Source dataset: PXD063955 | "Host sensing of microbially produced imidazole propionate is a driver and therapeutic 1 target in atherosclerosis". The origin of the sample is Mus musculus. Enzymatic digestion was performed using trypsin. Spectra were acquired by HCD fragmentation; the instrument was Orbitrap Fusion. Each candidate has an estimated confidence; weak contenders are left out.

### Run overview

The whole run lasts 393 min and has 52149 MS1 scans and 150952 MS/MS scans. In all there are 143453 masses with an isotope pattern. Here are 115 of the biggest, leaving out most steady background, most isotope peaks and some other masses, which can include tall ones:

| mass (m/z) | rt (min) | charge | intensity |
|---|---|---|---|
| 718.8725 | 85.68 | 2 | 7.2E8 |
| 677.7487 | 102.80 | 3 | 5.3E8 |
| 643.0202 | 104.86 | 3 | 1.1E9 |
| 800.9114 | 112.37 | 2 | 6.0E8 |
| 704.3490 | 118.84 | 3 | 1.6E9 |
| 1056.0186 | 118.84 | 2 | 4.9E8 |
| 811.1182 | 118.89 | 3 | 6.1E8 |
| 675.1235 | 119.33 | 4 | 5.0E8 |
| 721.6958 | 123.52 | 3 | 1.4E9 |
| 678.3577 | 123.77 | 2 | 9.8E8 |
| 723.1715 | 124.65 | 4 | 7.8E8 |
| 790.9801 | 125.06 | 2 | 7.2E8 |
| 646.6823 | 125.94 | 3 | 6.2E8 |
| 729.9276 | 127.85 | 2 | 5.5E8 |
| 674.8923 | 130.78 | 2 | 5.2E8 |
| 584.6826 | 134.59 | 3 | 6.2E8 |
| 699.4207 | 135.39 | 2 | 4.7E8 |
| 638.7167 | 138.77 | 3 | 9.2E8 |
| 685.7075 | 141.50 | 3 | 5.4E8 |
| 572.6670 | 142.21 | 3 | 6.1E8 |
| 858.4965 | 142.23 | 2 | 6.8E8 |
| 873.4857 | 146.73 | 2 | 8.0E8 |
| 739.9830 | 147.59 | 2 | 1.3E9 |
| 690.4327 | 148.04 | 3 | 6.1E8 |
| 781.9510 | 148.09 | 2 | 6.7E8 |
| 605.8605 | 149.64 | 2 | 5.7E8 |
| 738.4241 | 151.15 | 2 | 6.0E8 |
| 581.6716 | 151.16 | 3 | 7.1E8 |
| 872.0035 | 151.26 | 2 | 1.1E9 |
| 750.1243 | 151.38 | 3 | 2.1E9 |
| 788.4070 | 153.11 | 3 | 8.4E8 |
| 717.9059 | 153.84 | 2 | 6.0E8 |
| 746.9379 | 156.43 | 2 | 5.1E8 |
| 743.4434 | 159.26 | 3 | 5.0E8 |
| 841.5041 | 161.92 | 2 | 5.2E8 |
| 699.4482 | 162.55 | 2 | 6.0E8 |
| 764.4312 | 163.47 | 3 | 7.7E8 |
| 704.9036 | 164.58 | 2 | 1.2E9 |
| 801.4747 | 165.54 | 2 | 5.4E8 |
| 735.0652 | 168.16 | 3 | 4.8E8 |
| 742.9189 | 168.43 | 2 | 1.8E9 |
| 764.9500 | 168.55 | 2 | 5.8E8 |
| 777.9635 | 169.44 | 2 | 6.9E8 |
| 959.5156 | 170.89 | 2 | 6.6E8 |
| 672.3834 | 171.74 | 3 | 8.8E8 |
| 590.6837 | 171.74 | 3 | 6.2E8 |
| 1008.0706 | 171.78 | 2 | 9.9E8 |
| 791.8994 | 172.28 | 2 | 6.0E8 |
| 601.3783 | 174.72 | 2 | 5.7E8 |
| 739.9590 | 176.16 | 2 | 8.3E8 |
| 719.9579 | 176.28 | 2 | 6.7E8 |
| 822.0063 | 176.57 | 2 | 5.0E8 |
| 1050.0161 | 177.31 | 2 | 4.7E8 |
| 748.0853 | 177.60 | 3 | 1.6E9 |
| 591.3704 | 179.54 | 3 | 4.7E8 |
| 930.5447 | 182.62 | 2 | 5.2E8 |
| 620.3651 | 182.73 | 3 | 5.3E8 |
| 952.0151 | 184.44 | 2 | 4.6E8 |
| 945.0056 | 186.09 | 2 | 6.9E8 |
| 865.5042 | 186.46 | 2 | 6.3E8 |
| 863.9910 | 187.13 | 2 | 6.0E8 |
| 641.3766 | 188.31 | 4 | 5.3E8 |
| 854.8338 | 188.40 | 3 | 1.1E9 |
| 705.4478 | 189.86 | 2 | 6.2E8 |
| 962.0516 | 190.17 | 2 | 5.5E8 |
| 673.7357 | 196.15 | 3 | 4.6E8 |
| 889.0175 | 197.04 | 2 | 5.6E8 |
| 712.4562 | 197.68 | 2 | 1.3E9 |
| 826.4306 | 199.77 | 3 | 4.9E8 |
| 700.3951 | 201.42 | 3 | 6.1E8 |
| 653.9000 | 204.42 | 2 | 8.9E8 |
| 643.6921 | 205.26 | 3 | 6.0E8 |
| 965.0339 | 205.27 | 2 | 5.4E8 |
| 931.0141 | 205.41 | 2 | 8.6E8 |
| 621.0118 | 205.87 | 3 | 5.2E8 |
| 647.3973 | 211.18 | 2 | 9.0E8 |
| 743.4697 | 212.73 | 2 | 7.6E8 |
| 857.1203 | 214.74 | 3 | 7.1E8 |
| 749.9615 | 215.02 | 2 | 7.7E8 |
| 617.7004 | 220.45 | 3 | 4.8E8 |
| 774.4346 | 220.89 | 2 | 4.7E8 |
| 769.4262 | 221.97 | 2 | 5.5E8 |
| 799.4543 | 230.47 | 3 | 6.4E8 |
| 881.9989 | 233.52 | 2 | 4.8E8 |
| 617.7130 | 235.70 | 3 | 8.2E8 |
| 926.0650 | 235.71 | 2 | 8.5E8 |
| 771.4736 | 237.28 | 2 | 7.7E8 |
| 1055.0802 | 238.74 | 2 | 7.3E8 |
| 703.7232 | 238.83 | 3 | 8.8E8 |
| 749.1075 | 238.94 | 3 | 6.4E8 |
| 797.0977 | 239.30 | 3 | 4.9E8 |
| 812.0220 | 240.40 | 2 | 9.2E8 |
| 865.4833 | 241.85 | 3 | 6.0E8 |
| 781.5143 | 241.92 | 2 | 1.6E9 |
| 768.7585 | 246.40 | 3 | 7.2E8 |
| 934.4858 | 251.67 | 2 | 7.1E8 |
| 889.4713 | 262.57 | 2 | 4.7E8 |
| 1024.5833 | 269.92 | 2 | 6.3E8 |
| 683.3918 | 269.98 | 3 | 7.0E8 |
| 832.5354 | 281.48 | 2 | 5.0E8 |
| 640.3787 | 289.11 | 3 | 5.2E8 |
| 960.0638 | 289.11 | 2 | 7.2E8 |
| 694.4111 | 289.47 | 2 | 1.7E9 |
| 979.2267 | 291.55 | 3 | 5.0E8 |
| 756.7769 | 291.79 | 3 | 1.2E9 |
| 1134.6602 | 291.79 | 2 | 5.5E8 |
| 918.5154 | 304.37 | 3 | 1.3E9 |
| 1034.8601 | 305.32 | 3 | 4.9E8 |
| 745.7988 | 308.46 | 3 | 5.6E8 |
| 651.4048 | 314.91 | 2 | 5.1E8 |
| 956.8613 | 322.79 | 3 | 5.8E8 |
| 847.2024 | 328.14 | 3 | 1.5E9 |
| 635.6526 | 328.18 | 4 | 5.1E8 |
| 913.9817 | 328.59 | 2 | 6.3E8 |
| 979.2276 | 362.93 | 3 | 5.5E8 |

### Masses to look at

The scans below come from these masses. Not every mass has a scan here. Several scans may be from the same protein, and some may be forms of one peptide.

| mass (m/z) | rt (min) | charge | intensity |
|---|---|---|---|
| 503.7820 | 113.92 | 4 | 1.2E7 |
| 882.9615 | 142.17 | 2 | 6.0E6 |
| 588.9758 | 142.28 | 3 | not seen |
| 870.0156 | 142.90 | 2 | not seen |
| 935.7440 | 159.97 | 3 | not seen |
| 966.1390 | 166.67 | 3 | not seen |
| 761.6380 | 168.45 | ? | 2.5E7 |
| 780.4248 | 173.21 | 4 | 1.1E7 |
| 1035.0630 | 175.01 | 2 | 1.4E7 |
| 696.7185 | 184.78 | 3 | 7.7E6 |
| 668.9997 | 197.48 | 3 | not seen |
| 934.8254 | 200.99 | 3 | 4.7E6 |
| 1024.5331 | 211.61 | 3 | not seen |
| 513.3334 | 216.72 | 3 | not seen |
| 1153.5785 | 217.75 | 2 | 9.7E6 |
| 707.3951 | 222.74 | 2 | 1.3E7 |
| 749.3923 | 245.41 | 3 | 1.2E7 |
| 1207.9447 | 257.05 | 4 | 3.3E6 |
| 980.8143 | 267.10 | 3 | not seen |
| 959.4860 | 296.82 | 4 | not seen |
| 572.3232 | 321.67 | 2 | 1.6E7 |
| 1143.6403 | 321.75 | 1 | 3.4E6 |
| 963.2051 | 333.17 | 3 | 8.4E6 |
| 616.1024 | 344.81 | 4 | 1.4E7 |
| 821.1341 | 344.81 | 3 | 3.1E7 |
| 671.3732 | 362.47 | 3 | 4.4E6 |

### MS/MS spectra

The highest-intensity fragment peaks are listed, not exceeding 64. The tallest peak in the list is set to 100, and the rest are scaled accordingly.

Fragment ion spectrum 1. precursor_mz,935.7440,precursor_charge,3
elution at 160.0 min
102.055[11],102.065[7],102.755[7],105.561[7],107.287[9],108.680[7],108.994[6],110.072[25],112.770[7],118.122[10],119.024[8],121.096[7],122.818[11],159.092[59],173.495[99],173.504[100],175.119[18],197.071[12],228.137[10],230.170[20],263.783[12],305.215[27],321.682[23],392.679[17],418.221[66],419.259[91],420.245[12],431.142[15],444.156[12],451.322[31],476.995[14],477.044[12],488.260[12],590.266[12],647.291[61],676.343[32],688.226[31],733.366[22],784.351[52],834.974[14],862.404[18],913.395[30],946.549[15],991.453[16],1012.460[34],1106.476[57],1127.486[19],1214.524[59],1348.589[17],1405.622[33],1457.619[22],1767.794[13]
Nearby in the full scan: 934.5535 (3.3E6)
Top candidate: (tmtpro)-NPC(cam)GEEDLEGWSDVEHGGDGWR
Reliability: 99%
Source protein: F-box only protein 2 (Fbxo2, Q80UW2)
Annotated peaks: Imm-E (102.055), Imm-H (110.072), Imm-W (159.092), y1+ (175.119), tag ion (305.215), y7++ (392.679), y3+ (418.221), b1+ (419.259), int(GEED) (431.142), int(PC(cam)GE) (444.156), y5+ (590.266), y6+ (647.291), b3+ (676.343), int(PC(cam)GEED) (688.226), b4+ (733.366), y7+ (784.351), b5+ (862.404), y8+ (913.395), b6+ (991.453), y9+ (1012.460), b7+ (1106.476), y10+ (1127.486), y11+ (1214.524), b9+ (1348.589), b10+ (1405.622), y13+ (1457.619)

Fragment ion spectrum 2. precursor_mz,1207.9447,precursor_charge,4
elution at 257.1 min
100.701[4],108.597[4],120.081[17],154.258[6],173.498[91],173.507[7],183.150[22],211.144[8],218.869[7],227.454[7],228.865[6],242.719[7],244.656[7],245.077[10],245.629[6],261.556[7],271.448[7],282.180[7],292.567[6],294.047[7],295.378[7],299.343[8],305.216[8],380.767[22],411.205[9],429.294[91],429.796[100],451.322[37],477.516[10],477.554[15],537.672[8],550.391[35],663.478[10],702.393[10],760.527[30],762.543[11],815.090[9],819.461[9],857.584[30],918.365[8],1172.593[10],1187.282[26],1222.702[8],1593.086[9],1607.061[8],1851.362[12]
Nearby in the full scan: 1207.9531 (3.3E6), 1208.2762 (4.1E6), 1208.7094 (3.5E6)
Top candidate: unidentified

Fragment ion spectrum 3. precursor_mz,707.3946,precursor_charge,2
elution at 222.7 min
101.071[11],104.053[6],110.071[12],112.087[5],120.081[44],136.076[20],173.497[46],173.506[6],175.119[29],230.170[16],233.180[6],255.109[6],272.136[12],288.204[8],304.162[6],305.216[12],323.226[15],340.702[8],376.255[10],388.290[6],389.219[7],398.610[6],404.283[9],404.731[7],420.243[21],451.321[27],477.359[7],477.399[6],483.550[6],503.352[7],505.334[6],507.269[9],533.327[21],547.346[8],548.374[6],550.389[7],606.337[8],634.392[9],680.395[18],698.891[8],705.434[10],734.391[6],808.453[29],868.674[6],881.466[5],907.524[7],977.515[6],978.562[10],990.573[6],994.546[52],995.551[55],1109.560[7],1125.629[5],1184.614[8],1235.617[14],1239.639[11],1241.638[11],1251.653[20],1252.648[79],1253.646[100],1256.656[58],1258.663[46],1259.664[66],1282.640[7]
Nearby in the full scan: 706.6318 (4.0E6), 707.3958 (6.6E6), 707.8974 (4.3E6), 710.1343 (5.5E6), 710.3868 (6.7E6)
Top candidate: (tmtpro)-DLFQVAFNR
Reliability: 99%
Source protein: Cytoplasmic dynein 1 heavy chain 1 (Dync1h1, Q9JHU4)
Annotated peaks: Imm-Q (101.071), Imm-R-NH3 (112.087), Imm-F (120.081), y1+ (175.119), y2-NH3+ (272.136), tag ion (305.216), int(LFQ) (389.219), b1+ (420.243), a2+ (505.334), y4+ (507.269), b2+ (533.327), y5+ (606.337), b3+ (680.395), y6+ (734.391), b4+ (808.453), y7+ (881.466), b5+ (907.524), y8-NH3+ (977.515), b6+ (978.562), y8+ (994.546), y8+ iso1 (995.551), b7+ (1125.629)

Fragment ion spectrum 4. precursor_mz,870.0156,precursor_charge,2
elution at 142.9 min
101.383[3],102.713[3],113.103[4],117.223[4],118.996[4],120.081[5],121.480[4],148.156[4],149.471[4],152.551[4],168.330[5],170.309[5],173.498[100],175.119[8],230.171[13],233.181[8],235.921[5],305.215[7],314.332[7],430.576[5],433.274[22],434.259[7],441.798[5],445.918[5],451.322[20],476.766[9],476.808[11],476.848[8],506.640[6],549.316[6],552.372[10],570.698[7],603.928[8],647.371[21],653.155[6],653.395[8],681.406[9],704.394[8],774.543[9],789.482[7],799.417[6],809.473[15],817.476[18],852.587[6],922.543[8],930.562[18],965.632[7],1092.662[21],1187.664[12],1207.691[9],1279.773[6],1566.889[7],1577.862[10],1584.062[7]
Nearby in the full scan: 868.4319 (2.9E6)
Top candidate: (tmtpro)-QVDGLIQETK(tmtpro)
Reliability: 99%
Source protein: WASH complex subunit 2 (Washc2, Q6PGL7)
Annotated peaks: tag ion (305.215), b1+ (433.274), y1+ (451.322), y2+ (552.372), b3+ (647.371), y3+ (681.406), b4+ (704.394), a5+ (789.482), y4+ (809.473), b5+ (817.476), b6+ (930.562), y7+ (1092.662), b8+ (1187.664), y8+ (1207.691)

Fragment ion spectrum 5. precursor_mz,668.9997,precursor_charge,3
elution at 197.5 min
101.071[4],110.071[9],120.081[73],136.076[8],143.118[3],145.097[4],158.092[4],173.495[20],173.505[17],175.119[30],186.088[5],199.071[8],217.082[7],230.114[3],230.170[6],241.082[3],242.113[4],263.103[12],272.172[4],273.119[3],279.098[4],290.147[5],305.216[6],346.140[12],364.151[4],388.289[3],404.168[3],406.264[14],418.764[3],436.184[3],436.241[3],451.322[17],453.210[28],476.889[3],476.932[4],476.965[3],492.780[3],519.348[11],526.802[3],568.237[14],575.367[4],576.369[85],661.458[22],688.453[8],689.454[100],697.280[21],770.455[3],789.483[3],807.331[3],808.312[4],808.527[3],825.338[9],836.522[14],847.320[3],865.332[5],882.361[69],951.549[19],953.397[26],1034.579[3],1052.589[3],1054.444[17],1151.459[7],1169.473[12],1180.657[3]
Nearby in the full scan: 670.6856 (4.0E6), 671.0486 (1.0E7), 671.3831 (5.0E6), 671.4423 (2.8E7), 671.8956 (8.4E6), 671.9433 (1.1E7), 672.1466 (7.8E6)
Top candidate: (tmtpro)-TLGLFDTAGQEDYDR
Reliability: 99%
Source protein: Cell division control protein 42 homolog (Cdc42, P60766)
Annotated peaks: Imm-Q (101.071), Imm-F (120.081), Imm-Y (136.076), y1-NH3+ (158.092), y1+ (175.119), int(GQ) (186.088), int(DT-H2O) (199.071), int(DT) (217.082), int(TAG) (230.114), int(FD) (263.103), y2-NH3+ (273.119), int(DY) (279.098), y2+ (290.147), tag ion (305.216), int(FDT-H2O) (346.140), int(FDT) (364.151), y6-H2O++ (404.168), b1+ (406.264), y3-NH3+ (436.184), y3+ (453.210), b2+ (519.348), y4+ (568.237), b3+ (576.369), a4+ (661.458), b4+ (689.454), y5+ (697.280), y6-H2O+ (807.331), y6-NH3+ (808.312), a5+ (808.527), y6+ (825.338), b5+ (836.522), y7-NH3+ (865.332), y7+ (882.361), b6+ (951.549), y8+ (953.397), b7-H2O+ (1034.579), b7+ (1052.589), y9+ (1054.444), y10-H2O+ (1151.459), y10+ (1169.473), b9+ (1180.657)

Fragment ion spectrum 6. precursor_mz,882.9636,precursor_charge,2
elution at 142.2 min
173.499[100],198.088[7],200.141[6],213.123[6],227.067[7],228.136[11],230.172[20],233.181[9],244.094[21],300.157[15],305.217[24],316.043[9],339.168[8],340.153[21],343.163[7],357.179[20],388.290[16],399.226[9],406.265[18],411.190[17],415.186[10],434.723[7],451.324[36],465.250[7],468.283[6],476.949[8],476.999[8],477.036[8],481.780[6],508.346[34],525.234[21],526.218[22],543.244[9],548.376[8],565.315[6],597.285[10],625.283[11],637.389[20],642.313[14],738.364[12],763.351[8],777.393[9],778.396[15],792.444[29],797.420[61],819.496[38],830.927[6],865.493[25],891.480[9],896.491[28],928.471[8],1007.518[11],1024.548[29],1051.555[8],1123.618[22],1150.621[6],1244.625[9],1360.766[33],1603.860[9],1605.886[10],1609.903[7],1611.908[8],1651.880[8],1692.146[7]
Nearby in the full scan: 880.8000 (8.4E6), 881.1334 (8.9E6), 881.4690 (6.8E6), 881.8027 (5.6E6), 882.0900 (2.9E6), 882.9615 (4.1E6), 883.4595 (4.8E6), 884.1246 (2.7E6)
Top candidate: QDLADVVQVC(cam)EGK(tmtpro)
Reliability: 99%
Source protein: Cytoplasmic dynein 1 heavy chain 1 (Dync1h1, Q9JHU4)
Annotated peaks: int(VQ-CO) (200.141), b2-NH3+ (227.067), int(VQ) (228.136), b2+ (244.094), int(DLA) (300.157), tag ion (305.217), b3-H2O+ (339.168), b3-NH3+ (340.153), b3+ (357.179), int(LADV) (399.226), b4-NH3+ (411.190), int(DLAD) (415.186), y1+ (451.324), y2+ (508.346), b5-H2O+ (525.234), b5-NH3+ (526.218), b5+ (543.244), b6-NH3+ (625.283), y3+ (637.389), b6+ (642.313), y4+ (797.420), y5+ (896.491), y6-NH3+ (1007.518), y6+ (1024.548), y7+ (1123.618)

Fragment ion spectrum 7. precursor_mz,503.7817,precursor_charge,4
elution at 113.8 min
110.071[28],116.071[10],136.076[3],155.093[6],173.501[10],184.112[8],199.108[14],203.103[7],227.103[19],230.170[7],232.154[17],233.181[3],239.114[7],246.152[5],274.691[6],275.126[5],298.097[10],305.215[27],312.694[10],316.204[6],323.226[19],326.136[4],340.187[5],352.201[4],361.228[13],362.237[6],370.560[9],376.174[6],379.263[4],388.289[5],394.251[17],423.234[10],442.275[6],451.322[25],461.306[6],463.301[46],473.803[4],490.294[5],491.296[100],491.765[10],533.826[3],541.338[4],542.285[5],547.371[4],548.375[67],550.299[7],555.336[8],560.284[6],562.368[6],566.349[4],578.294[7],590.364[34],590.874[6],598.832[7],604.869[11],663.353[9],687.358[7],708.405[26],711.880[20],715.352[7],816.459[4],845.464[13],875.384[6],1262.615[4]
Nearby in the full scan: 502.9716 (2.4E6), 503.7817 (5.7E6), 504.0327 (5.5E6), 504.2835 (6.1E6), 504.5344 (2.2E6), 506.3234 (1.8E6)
Top candidate: (tmtpro)-WVPEITHHC(cam)PK(tmtpro)
Reliability: 99%
Source protein: Cell division control protein 42 homolog (Cdc42, P60766)
Annotated peaks: Imm-H (110.071), int(PE-CO) (199.108), int(PE) (227.103), int(TH) (239.114), y2++ (274.691), int(HH) (275.126), int(HC(cam)) (298.097), tag ion (305.215), int(PEI) (340.187), int(ITH) (352.201), int(THH) (376.174), y4++ (423.234), y1+ (451.322), a1+ (463.301), b1+ (491.296), y5++ (491.765), y6++ (542.285), y2+ (548.375), a2+ (562.368), int(PEITH) (578.294), b2+ (590.364), y7++ (598.832), y8++ (663.353), y3+ (708.405), y9++ (711.880), int(PEITHH) (715.352), b4+ (816.459), y4+ (845.464)

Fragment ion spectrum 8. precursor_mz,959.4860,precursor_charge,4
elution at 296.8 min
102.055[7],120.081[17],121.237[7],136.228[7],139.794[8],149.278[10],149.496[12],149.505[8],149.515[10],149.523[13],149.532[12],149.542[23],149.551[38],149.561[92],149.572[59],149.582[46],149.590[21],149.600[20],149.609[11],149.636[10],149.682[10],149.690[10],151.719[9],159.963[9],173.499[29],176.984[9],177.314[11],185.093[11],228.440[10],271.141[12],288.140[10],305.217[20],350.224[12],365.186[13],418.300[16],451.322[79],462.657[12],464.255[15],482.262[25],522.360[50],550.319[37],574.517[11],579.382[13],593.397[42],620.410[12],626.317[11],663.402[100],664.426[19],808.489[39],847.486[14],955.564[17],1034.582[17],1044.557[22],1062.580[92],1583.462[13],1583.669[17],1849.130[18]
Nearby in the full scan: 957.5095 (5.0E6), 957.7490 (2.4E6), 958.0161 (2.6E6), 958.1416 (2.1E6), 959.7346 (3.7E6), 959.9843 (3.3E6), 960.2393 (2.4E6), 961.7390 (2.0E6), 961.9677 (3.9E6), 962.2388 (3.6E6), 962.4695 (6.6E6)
Top candidate: (tmtpro)-SASLPSSQPPTSVSLFGDEDEEDSLFGSAAAK(tmtpro)
Reliability: 90%
Source protein: WASH complex subunit 2 (Washc2, Q6PGL7)
Annotated peaks: Imm-E (102.055), Imm-F (120.081), int(PS) (185.093), tag ion (305.217), y1+ (451.322), int(PPTSV) (482.262), y2+ (522.360), b3+ (550.319), y3+ (593.397), b4+ (663.402), y6+ (808.489), b6+ (847.486), y7+ (955.564), a8+ (1034.582), b8+ (1062.580)

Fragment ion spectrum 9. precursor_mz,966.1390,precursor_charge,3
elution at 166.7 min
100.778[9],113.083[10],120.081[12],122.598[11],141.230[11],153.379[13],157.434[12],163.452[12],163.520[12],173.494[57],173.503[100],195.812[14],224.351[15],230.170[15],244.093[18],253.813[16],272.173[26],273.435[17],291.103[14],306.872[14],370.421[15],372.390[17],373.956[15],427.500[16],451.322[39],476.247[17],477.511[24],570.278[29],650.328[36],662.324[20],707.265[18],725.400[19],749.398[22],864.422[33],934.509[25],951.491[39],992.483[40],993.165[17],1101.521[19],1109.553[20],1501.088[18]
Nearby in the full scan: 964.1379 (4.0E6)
Top candidate: (tmtpro)-NAC(cam)VDQFTTLC(cam)ATGTPENC(cam)K(tmtpro) selected as M+1
Reliability: 90%
Source protein: Xanthine dehydrogenase/oxidase (Xdh, Q00519)
Annotated peaks: Imm-F (120.081), y1+ (451.322), y5++ (476.247), b3+ (650.328), y3+ (725.400), b4+ (749.398), b5+ (864.422), y5+ (951.491), b6+ (992.483), y7+ (1109.553)

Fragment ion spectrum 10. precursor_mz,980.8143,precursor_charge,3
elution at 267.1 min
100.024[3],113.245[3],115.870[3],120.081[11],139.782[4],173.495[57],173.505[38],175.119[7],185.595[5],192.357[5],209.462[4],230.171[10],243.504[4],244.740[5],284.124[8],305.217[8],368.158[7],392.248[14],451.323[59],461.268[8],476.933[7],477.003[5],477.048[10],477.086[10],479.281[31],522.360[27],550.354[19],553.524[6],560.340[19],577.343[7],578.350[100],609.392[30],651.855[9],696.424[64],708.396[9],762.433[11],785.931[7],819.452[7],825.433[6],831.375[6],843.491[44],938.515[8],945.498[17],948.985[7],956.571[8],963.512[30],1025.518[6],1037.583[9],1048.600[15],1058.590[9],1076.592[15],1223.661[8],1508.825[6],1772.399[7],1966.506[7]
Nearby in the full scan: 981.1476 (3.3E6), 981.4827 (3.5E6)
Top candidate: (tmtpro)-SSVPSGGSLFGDDEDDDLFSSAK(tmtpro)
Reliability: 99%
Source protein: WASH complex subunit 2 (Washc2, Q6PGL7)
Annotated peaks: Imm-F (120.081), tag ion (305.217), b1+ (392.248), y1+ (451.323), b2-H2O+ (461.268), b2+ (479.281), y2+ (522.360), a3+ (550.354), b3-H2O+ (560.340), b3+ (578.350), y3+ (609.392), y4+ (696.424), b5+ (762.433), b6+ (819.452), y5+ (843.491), b8-H2O+ (945.498), y6+ (956.571), b8+ (963.512), a9+ (1048.600), b9-H2O+ (1058.590), b9+ (1076.592), b10+ (1223.661)

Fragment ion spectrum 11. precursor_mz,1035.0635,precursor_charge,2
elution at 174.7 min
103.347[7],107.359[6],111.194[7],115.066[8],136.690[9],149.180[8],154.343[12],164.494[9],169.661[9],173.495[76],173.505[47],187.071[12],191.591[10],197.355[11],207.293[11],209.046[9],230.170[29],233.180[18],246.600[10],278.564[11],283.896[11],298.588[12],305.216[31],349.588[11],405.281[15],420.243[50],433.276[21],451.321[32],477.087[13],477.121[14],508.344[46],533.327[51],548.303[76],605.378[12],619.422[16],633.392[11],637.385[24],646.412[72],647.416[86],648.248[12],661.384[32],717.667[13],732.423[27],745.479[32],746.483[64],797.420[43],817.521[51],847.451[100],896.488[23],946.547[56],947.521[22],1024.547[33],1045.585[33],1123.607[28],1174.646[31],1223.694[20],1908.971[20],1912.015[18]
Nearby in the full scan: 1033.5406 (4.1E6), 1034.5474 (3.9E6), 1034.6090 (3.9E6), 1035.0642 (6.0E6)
Compared with scan 6, the neutral mass is about 304.20 Da heavier. Shared peaks include that scan's y1+, y2+, y3+, y4+, y5+, y6+ and y7+. Shifted by that mass: scan 6's b2+ to 548.303, b3+ to 661.384, b5+ to 847.451.
Top candidate: (tmtpro)-QDLADVVQVC(cam)EGK(tmtpro)
Reliability: 99%
Source protein: Cytoplasmic dynein 1 heavy chain 1 (Dync1h1, Q9JHU4)
Annotated peaks: tag ion (305.216), a1+ (405.281), b1+ (433.276), y1+ (451.321), y2+ (508.344), b2+ (548.303), a3+ (633.392), y3+ (637.385), b3+ (661.384), b4+ (732.423), y4+ (797.420), b5+ (847.451), y5+ (896.488), y6+ (1024.547), b7+ (1045.585), y7+ (1123.607)

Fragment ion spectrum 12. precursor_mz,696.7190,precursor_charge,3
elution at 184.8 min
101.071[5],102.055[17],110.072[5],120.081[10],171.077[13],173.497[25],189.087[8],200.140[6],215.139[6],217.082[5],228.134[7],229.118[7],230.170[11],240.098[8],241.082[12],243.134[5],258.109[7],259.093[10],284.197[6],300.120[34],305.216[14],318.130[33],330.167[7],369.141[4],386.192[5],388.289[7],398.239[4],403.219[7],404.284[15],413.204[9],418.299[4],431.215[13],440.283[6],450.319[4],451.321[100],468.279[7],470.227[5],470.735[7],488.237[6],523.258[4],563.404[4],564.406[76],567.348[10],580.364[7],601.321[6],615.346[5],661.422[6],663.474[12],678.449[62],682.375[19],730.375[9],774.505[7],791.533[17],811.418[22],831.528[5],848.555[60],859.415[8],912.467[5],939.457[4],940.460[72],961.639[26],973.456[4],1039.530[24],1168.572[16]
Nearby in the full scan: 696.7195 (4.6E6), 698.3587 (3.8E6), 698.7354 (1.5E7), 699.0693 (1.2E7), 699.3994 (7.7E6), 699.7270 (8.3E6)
Top candidate: (tmtpro)-VYDEEVEEQVLK(tmtpro)
Reliability: 99%
Source protein: WASH complex subunit 2 (Washc2, Q6PGL7)
Annotated peaks: Imm-Q (101.071), Imm-E (102.055), int(QV-CO) (200.140), int(QV) (228.134), int(EV) (229.118), int(EQ-H2O) (240.098), int(EE-H2O) (241.082), int(EQ) (258.109), int(EE) (259.093), tag ion (305.216), b1+ (404.284), y1+ (451.321), y2+ (564.406), b2+ (567.348), y3+ (663.474), b3+ (682.375), y4-NH3+ (774.505), y4+ (791.533), b4+ (811.418), a5+ (912.467), b5+ (940.460), b6+ (1039.530), b7+ (1168.572)

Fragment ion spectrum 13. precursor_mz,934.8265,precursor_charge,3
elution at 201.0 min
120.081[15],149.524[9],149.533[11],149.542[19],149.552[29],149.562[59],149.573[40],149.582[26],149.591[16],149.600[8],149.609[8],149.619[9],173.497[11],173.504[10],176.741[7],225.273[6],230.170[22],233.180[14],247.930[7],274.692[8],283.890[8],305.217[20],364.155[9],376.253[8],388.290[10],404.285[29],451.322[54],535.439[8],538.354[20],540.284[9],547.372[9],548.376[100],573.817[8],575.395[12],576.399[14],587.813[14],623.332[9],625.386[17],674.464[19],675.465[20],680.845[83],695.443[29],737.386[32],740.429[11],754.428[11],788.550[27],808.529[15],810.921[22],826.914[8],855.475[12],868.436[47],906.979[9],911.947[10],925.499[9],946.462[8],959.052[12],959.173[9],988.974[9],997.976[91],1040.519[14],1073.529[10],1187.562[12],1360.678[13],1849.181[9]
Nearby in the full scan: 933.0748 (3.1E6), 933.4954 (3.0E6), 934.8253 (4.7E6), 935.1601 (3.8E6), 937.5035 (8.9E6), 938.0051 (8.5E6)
Top candidate: (tmtpro)-SRPQTGNEADLFDSGDIFPK(tmtpro)
Reliability: 99%
Source protein: WASH complex subunit 2 (Washc2, Q6PGL7)
Annotated peaks: Imm-F (120.081), y2++ (274.692), tag ion (305.217), y1+ (451.322), y2+ (548.376), b8++ (587.813), b9++ (623.332), b10++ (680.845), y3+ (695.443), b11++ (737.386), y4+ (808.529), b12++ (810.921), b13++ (868.436), b14++ (911.947), b16-H2O++ (988.974), b16++ (997.976), b10+ (1360.678)

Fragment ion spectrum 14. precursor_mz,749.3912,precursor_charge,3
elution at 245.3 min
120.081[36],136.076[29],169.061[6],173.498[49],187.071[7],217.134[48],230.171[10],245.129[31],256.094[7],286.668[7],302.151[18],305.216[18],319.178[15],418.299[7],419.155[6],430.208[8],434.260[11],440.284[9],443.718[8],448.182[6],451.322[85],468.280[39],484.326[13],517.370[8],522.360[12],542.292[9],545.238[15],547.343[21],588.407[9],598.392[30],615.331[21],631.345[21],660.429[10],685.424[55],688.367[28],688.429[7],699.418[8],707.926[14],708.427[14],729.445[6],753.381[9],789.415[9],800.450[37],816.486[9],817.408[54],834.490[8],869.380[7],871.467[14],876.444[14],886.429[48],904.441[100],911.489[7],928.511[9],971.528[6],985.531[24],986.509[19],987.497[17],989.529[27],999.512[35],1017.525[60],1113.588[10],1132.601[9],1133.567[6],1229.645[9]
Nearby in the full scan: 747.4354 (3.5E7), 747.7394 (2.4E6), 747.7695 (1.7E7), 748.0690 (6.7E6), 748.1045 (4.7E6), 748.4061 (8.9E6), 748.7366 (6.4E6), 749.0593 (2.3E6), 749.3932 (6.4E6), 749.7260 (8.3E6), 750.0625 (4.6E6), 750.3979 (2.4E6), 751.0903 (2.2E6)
Top candidate: (tmtpro)-YYGESLPFGQDSFK(tmtpro)
Reliability: 99%
Source protein: Lysosomal Pro-X carboxypeptidase (Prcp, Q7TMR0)
Annotated peaks: Imm-F (120.081), Imm-Y (136.076), int(GE-H2O) (169.061), int(GE) (187.071), int(PF-CO) (217.134), int(PF) (245.129), int(PFG) (302.151), tag ion (305.216), int(PFGQ) (430.208), a1+ (440.284), int(FGQD) (448.182), y1+ (451.322), b1+ (468.280), int(PFGQD) (545.238), y2+ (598.392), y8++ (615.331), b2+ (631.345), y3+ (685.424), b3+ (688.367), a4+ (789.415), y4+ (800.450), b4+ (817.408), a5+ (876.444), b5-H2O+ (886.429), b5+ (904.441), y5-NH3+ (911.489), y5+ (928.511), y6+ (985.531), a6+ (989.529), b6-H2O+ (999.512), b6+ (1017.525), y7+ (1132.601), y8+ (1229.645)

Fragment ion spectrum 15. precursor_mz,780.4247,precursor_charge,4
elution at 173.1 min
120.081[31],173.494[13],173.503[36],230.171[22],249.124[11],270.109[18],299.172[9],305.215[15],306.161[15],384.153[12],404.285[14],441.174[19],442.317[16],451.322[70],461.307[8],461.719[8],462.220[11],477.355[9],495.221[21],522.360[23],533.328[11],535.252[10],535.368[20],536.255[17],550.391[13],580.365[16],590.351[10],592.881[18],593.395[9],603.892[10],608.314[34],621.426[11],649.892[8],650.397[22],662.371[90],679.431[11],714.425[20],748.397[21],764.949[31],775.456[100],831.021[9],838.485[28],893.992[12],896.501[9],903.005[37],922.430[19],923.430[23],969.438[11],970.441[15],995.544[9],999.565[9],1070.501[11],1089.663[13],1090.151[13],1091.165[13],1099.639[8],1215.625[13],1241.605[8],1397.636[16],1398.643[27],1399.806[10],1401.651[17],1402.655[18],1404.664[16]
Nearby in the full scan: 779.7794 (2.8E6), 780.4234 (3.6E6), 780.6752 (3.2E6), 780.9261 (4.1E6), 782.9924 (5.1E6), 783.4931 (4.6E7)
Top candidate: (tmtpro)-VEELPGDNGVEFTQDDSVK(tmtpro)K(tmtpro)
Reliability: 99%
Source protein: F-box only protein 2 (Fbxo2, Q80UW2)
Annotated peaks: Imm-F (120.081), int(FT) (249.124), int(PGD) (270.109), tag ion (305.215), int(PGDN) (384.153), b1+ (404.285), int(PGDNG) (441.174), y2++ (442.317), y1+ (451.322), b2+ (533.328), y4++ (535.368), y5++ (592.881), y6++ (650.397), b3+ (662.371), y7++ (714.425), y8++ (764.949), b4+ (775.456), y9++ (838.485), y10-H2O++ (893.992), y10++ (903.005), b9+ (1215.625)

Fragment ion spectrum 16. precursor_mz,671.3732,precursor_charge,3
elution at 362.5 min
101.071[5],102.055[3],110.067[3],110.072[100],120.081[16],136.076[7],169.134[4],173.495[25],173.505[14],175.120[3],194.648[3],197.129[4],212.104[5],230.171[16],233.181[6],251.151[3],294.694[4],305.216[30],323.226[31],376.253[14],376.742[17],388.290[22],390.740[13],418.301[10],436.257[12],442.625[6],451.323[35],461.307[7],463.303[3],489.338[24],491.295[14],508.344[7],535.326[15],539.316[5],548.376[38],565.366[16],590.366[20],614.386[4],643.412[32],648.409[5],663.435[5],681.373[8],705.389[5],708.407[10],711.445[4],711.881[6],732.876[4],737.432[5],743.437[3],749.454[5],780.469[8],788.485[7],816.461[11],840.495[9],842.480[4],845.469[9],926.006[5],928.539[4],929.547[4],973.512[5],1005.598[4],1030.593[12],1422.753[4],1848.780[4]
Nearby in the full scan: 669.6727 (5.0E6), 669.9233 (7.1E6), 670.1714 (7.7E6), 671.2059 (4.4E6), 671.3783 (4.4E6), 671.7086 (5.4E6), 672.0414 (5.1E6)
Same neutral mass as scan 7, at another charge, but 249 min later. Shared peaks include scan 7's b1+, b2+, b4+, y1+, y2+, y3+, y4+ and y9++.
Top candidate: (tmtpro)-WVPEITHHC(cam)PK(tmtpro)
Reliability: 99%
Source protein: Cell division control protein 42 homolog (Cdc42, P60766)
Annotated peaks: Imm-E (102.055), Imm-H (110.072), tag ion (305.216), y1+ (451.323), a1+ (463.303), b1+ (491.295), y2+ (548.376), b2+ (590.366), y3+ (708.407), y9++ (711.881), b9++ (732.876), b4+ (816.461), y4+ (845.469), b5+ (929.547), b6+ (1030.593), y9+ (1422.753)

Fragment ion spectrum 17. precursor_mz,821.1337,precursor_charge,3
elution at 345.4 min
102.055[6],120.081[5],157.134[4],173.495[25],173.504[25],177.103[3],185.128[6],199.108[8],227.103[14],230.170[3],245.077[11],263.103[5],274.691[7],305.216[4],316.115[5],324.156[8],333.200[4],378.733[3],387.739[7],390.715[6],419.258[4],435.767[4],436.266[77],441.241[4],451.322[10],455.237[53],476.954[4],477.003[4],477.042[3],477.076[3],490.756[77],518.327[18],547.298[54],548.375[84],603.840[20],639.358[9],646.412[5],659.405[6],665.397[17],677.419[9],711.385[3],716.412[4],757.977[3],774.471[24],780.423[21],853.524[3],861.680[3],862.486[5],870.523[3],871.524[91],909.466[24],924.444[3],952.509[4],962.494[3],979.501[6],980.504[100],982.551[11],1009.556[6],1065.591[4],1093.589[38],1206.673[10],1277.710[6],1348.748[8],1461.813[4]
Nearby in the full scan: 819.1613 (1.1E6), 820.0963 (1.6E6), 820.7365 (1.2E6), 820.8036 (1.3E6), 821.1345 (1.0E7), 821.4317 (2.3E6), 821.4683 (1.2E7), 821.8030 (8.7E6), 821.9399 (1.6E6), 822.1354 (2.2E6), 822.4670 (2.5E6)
Top candidate: (tmtpro)-NVFDEAILAALEPPEPK(tmtpro)
Reliability: 99%
Source protein: Cell division control protein 42 homolog (Cdc42, P60766)
Annotated peaks: Imm-E (102.055), Imm-F (120.081), int(AI-CO) (157.134), int(AI) (185.128), int(EP-CO) (199.108), int(EP) (227.103), int(DE) (245.077), int(FD) (263.103), y2++ (274.691), tag ion (305.216), int(DEA) (316.115), int(EPP) (324.156), y4-H2O++ (378.733), y4++ (387.739), b1+ (419.258), y5++ (436.266), y1+ (451.322), b2+ (518.327), y2+ (548.375), y3-H2O+ (659.405), b3+ (665.397), y3+ (677.419), y4+ (774.471), b4+ (780.423), y5+ (871.524), b5+ (909.466), a6+ (952.509), b6-H2O+ (962.494), b6+ (980.504), y6-H2O+ (982.551), a7+ (1065.591), b7+ (1093.589), b8+ (1206.673), b9+ (1277.710), b10+ (1348.748)

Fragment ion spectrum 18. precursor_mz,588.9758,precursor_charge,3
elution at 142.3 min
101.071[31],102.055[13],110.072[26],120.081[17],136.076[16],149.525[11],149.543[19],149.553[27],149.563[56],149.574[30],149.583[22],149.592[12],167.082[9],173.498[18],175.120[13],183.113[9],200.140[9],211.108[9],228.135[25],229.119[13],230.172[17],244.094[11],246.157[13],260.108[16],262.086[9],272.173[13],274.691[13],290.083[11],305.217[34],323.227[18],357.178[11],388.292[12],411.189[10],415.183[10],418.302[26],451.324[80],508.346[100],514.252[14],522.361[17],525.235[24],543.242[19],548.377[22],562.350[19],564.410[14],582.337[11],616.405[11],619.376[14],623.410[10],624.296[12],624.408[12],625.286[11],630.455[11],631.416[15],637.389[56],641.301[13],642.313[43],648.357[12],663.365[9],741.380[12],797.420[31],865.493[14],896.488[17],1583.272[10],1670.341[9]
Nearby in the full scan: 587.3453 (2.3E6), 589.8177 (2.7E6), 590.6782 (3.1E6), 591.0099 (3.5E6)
Same neutral mass as scan 6, at another charge and at about the same time. Recurring here: that scan's b3+, b5+, b6+, y1+, y2+, y3+, y4+ and y5+.
Top candidate: QDLADVVQVC(cam)EGK(tmtpro)
Reliability: 99%
Source protein: Cytoplasmic dynein 1 heavy chain 1 (Dync1h1, Q9JHU4)
Annotated peaks: a1+ (101.071), Imm-E (102.055), b2+ (244.094), tag ion (305.217), b3+ (357.178), b4-NH3+ (411.189), int(DLAD) (415.183), y1+ (451.324), y2+ (508.346), b5-H2O+ (525.235), b5+ (543.242), y3-H2O+ (619.376), b6-H2O+ (624.296), b6-NH3+ (625.286), y3+ (637.389), b6+ (642.313), b7+ (741.380), y4+ (797.420), y5+ (896.488)

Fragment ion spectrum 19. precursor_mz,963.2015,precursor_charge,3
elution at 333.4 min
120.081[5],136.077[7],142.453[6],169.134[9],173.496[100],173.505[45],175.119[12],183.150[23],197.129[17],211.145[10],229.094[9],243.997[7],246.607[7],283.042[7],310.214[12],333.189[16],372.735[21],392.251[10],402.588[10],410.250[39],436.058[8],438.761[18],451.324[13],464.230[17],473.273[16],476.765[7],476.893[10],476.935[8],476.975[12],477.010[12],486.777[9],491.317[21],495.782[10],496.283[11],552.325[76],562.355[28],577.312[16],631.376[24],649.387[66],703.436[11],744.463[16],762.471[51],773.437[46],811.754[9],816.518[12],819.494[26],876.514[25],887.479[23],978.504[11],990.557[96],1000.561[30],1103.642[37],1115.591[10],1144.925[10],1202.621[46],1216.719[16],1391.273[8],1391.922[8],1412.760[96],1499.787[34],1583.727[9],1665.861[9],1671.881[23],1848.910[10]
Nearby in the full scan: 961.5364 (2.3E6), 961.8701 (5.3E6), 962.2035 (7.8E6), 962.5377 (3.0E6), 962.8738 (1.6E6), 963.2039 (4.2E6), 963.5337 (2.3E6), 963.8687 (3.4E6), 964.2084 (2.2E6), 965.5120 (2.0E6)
Top candidate: (tmtpro)-SVASIGGNIITASPISDLNPVLMASR
Reliability: 99%
Source protein: Xanthine dehydrogenase/oxidase (Xdh, Q00519)
Annotated peaks: int(PV-CO) (169.134), y1+ (175.119), int(PI-CO) (183.150), int(PV) (197.129), int(PI) (211.145), int(GGN) (229.094), int(PVL) (310.214), y3+ (333.189), b1+ (392.251), y4+ (464.230), b2+ (491.317), b3+ (562.355), y5+ (577.312), b4-H2O+ (631.376), b4+ (649.387), b5-H2O+ (744.463), b5+ (762.471), y7+ (773.437), b6+ (819.494), b7+ (876.514), y8+ (887.479), b8+ (990.557), y9+ (1000.561), b9+ (1103.642), y10+ (1115.591), y11+ (1202.621), b10+ (1216.719), y13+ (1412.760), y14+ (1499.787), y16+ (1671.881)

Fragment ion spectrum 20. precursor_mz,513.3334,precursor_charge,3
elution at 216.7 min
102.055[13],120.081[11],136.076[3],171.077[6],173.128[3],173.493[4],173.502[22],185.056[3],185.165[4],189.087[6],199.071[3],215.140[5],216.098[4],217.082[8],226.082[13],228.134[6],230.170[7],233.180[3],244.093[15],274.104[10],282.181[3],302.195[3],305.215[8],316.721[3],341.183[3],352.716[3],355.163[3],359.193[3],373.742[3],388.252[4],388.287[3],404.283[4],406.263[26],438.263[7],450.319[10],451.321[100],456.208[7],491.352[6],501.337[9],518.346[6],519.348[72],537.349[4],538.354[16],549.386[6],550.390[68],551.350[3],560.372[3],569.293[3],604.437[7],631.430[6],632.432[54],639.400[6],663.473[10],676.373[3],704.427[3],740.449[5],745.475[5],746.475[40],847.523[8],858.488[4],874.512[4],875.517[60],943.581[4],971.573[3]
Top candidate: (tmtpro)-TLINELVK(tmtpro)
Reliability: 99%
Source protein: Cytoplasmic dynein 1 heavy chain 1 (Dync1h1, Q9JHU4)
Annotated peaks: Imm-E (102.055), int(NE-CO) (216.098), int(NE-H2O) (226.082), int(IN) (228.134), int(NE) (244.093), tag ion (305.215), y4-NH3++ (388.252), b1+ (406.263), y1+ (451.321), a2+ (491.352), b2-H2O+ (501.337), b2+ (519.348), y2+ (550.390), a3+ (604.437), b3+ (632.432), y3+ (663.473), b4+ (746.475), a5+ (847.523), b5-NH3+ (858.488), b5+ (875.517), b6-NH3+ (971.573)

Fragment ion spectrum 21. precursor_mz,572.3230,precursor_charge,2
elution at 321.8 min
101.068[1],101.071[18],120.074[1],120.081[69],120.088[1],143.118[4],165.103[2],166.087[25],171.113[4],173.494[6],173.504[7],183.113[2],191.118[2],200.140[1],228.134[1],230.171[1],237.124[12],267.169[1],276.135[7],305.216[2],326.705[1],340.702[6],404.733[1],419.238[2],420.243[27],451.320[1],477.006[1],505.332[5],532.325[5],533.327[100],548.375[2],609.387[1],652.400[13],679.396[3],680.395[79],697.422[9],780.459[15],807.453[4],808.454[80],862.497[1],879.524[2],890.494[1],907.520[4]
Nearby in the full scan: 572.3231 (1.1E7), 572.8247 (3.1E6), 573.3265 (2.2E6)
Relative to scan 3, the neutral mass is about 270.14 Da lighter. The peaks in common include scan 3's b1+, b2+, b3+, b4+ and b5+. Shifted by that mass: scan 3's y4+ to 237.124 (y2+ here).
Top candidate: (tmtpro)-DLFQVAF
Reliability: 99%
Source protein: Cytoplasmic dynein 1 heavy chain 1 (Dync1h1, Q9JHU4)
Annotated peaks: Imm-Q (101.071), Imm-F (120.081), int(VA-CO) (143.118), y1+ (166.087), int(VA) (171.113), int(QV-CO) (200.140), int(QV) (228.134), y2+ (237.124), int(FQ) (276.135), tag ion (305.216), b1+ (420.243), a2+ (505.332), b2+ (533.327), a3+ (652.400), b3+ (680.395), a4+ (780.459), b4+ (808.454), a5+ (879.524), b5-NH3+ (890.494), b5+ (907.520)

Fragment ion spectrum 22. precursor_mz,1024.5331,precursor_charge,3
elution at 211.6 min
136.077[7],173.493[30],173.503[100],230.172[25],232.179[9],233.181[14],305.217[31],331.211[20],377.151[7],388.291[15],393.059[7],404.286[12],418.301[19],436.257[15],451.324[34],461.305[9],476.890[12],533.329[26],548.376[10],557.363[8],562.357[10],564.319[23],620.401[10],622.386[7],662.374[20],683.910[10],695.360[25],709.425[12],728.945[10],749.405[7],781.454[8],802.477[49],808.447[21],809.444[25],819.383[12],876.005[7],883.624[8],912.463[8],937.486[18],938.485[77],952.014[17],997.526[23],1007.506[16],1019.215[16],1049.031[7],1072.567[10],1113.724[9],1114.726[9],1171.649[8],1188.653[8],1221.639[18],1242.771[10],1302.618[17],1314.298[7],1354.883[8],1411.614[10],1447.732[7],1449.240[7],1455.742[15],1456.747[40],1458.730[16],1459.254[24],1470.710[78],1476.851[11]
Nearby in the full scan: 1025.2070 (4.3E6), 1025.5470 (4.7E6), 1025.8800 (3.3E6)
Top candidate: (tmtpro)-MQMLEDEDDLAYAETEK(tmtpro)K(tmtpro)
Reliability: 99%
Source protein: Cytoplasmic dynein 1 heavy chain 1 (Dync1h1, Q9JHU4)
Annotated peaks: Imm-Y (136.077), tag ion (305.217), b1+ (436.257), y1+ (451.324), y4++ (557.363), b2+ (564.319), b3+ (695.360), b4+ (808.447), y2+ (883.624), b5+ (937.486), y4+ (1113.724), y4+ iso1 (1114.726), y5+ (1242.771), b17-NH3++ (1302.618), b9+ (1411.614), y7+ (1476.851)

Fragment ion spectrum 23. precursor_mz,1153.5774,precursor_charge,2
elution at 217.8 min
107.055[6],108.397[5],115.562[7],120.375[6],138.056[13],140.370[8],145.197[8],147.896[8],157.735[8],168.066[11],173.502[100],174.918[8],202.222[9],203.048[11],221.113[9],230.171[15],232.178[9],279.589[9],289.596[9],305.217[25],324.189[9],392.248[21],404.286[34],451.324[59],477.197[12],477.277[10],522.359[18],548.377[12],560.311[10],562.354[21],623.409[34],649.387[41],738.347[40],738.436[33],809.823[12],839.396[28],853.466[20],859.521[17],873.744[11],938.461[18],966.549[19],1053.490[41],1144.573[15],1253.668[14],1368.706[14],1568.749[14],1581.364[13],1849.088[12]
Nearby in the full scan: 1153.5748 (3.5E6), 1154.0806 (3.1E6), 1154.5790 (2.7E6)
Top candidate: (tmtpro)-SAC(cam)DTVDTWLDDTAK(tmtpro)
Reliability: 99%
Source protein: Cytoplasmic dynein 1 heavy chain 1 (Dync1h1, Q9JHU4)
Annotated peaks: tag ion (305.217), b1+ (392.248), y1+ (451.324), y2+ (522.359), y3+ (623.409), b4+ (738.347), y4+ (738.436), b5+ (839.396), y5+ (853.466), b6+ (938.461), y6+ (966.549), b7+ (1053.490), prec-H2O++ (1144.573), y8+ (1253.668), y9+ (1368.706), b11+ (1568.749)

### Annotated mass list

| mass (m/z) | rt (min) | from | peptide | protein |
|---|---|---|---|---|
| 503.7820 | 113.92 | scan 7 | (tmtpro)-WVPEITHHC(cam)PK(tmtpro) | Cdc42 |
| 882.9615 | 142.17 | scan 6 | QDLADVVQVC(cam)EGK(tmtpro) | Dync1h1 |
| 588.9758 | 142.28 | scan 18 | QDLADVVQVC(cam)EGK(tmtpro) | Dync1h1 |
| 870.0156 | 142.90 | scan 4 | (tmtpro)-QVDGLIQETK(tmtpro) | Washc2 |
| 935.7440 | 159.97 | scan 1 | (tmtpro)-NPC(cam)GEEDLEGWSDVEHGGDGWR | Fbxo2 |
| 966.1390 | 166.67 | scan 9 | (tmtpro)-NAC(cam)VDQFTTLC(cam)ATGTPENC(cam)K(tmtpro) selected as M+1 | Xdh |
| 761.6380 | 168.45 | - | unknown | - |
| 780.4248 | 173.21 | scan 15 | (tmtpro)-VEELPGDNGVEFTQDDSVK(tmtpro)K(tmtpro) | Fbxo2 |
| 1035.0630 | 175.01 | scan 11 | (tmtpro)-QDLADVVQVC(cam)EGK(tmtpro) | Dync1h1 |
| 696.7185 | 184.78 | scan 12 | (tmtpro)-VYDEEVEEQVLK(tmtpro) | Washc2 |
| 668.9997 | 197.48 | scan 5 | (tmtpro)-TLGLFDTAGQEDYDR | Cdc42 |
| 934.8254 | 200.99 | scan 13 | (tmtpro)-SRPQTGNEADLFDSGDIFPK(tmtpro) | Washc2 |
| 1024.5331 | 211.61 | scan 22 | (tmtpro)-MQMLEDEDDLAYAETEK(tmtpro)K(tmtpro) | Dync1h1 |
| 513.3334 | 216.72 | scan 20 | (tmtpro)-TLINELVK(tmtpro) | Dync1h1 |
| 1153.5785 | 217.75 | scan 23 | (tmtpro)-SAC(cam)DTVDTWLDDTAK(tmtpro) | Dync1h1 |
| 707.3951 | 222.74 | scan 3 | (tmtpro)-DLFQVAFNR | Dync1h1 |
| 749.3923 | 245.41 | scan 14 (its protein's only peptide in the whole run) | (tmtpro)-YYGESLPFGQDSFK(tmtpro) | Prcp (rests on one peptide) |
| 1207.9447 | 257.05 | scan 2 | unknown | - |
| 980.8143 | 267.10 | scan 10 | (tmtpro)-SSVPSGGSLFGDDEDDDLFSSAK(tmtpro) | Washc2 |
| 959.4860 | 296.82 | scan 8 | (tmtpro)-SASLPSSQPPTSVSLFGDEDEEDSLFGSAAAK(tmtpro) | Washc2 |
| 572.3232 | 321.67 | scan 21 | (tmtpro)-DLFQVAF | Dync1h1 |
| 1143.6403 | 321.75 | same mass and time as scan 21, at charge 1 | (tmtpro)-DLFQVAF | Dync1h1 |
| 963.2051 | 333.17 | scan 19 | (tmtpro)-SVASIGGNIITASPISDLNPVLMASR | Xdh |
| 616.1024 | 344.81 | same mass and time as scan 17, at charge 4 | (tmtpro)-NVFDEAILAALEPPEPK(tmtpro) | Cdc42 |
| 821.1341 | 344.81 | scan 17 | (tmtpro)-NVFDEAILAALEPPEPK(tmtpro) | Cdc42 |
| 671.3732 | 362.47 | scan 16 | (tmtpro)-WVPEITHHC(cam)PK(tmtpro) | Cdc42 |

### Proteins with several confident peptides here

- Scans 1 and 15: 2 peptides of F-box only protein 2 (Fbxo2, Q80UW2). These scans cover residues 130-171 of its 297 residues.
- Scans 3, 6, 11, 18, 20, 21, 22 and 23: 6 peptides of Cytoplasmic dynein 1 heavy chain 1 (Dync1h1, Q9JHU4). These scans cover residues 3860-3868, 4212-4226, 4344-4361, 4427-4439 and 4448-4455 of its 4644 residues.
- Scans 4, 8, 10, 12 and 13: 5 peptides of WASH complex subunit 2 (Washc2, Q6PGL7). These scans cover residues 63-72, 98-109, 552-583, 866-888 and 1114-1133 of its 1334 residues.
- Scans 5, 7, 16 and 17: 3 peptides of Cell division control protein 42 homolog (Cdc42, P60766). These scans cover residues 52-66, 97-107 and 167-183 of its 191 residues.
- Scans 9 and 19: 2 peptides of Xanthine dehydrogenase/oxidase (Xdh, Q00519). These scans cover residues 346-371 and 1310-1329 of its 1335 residues.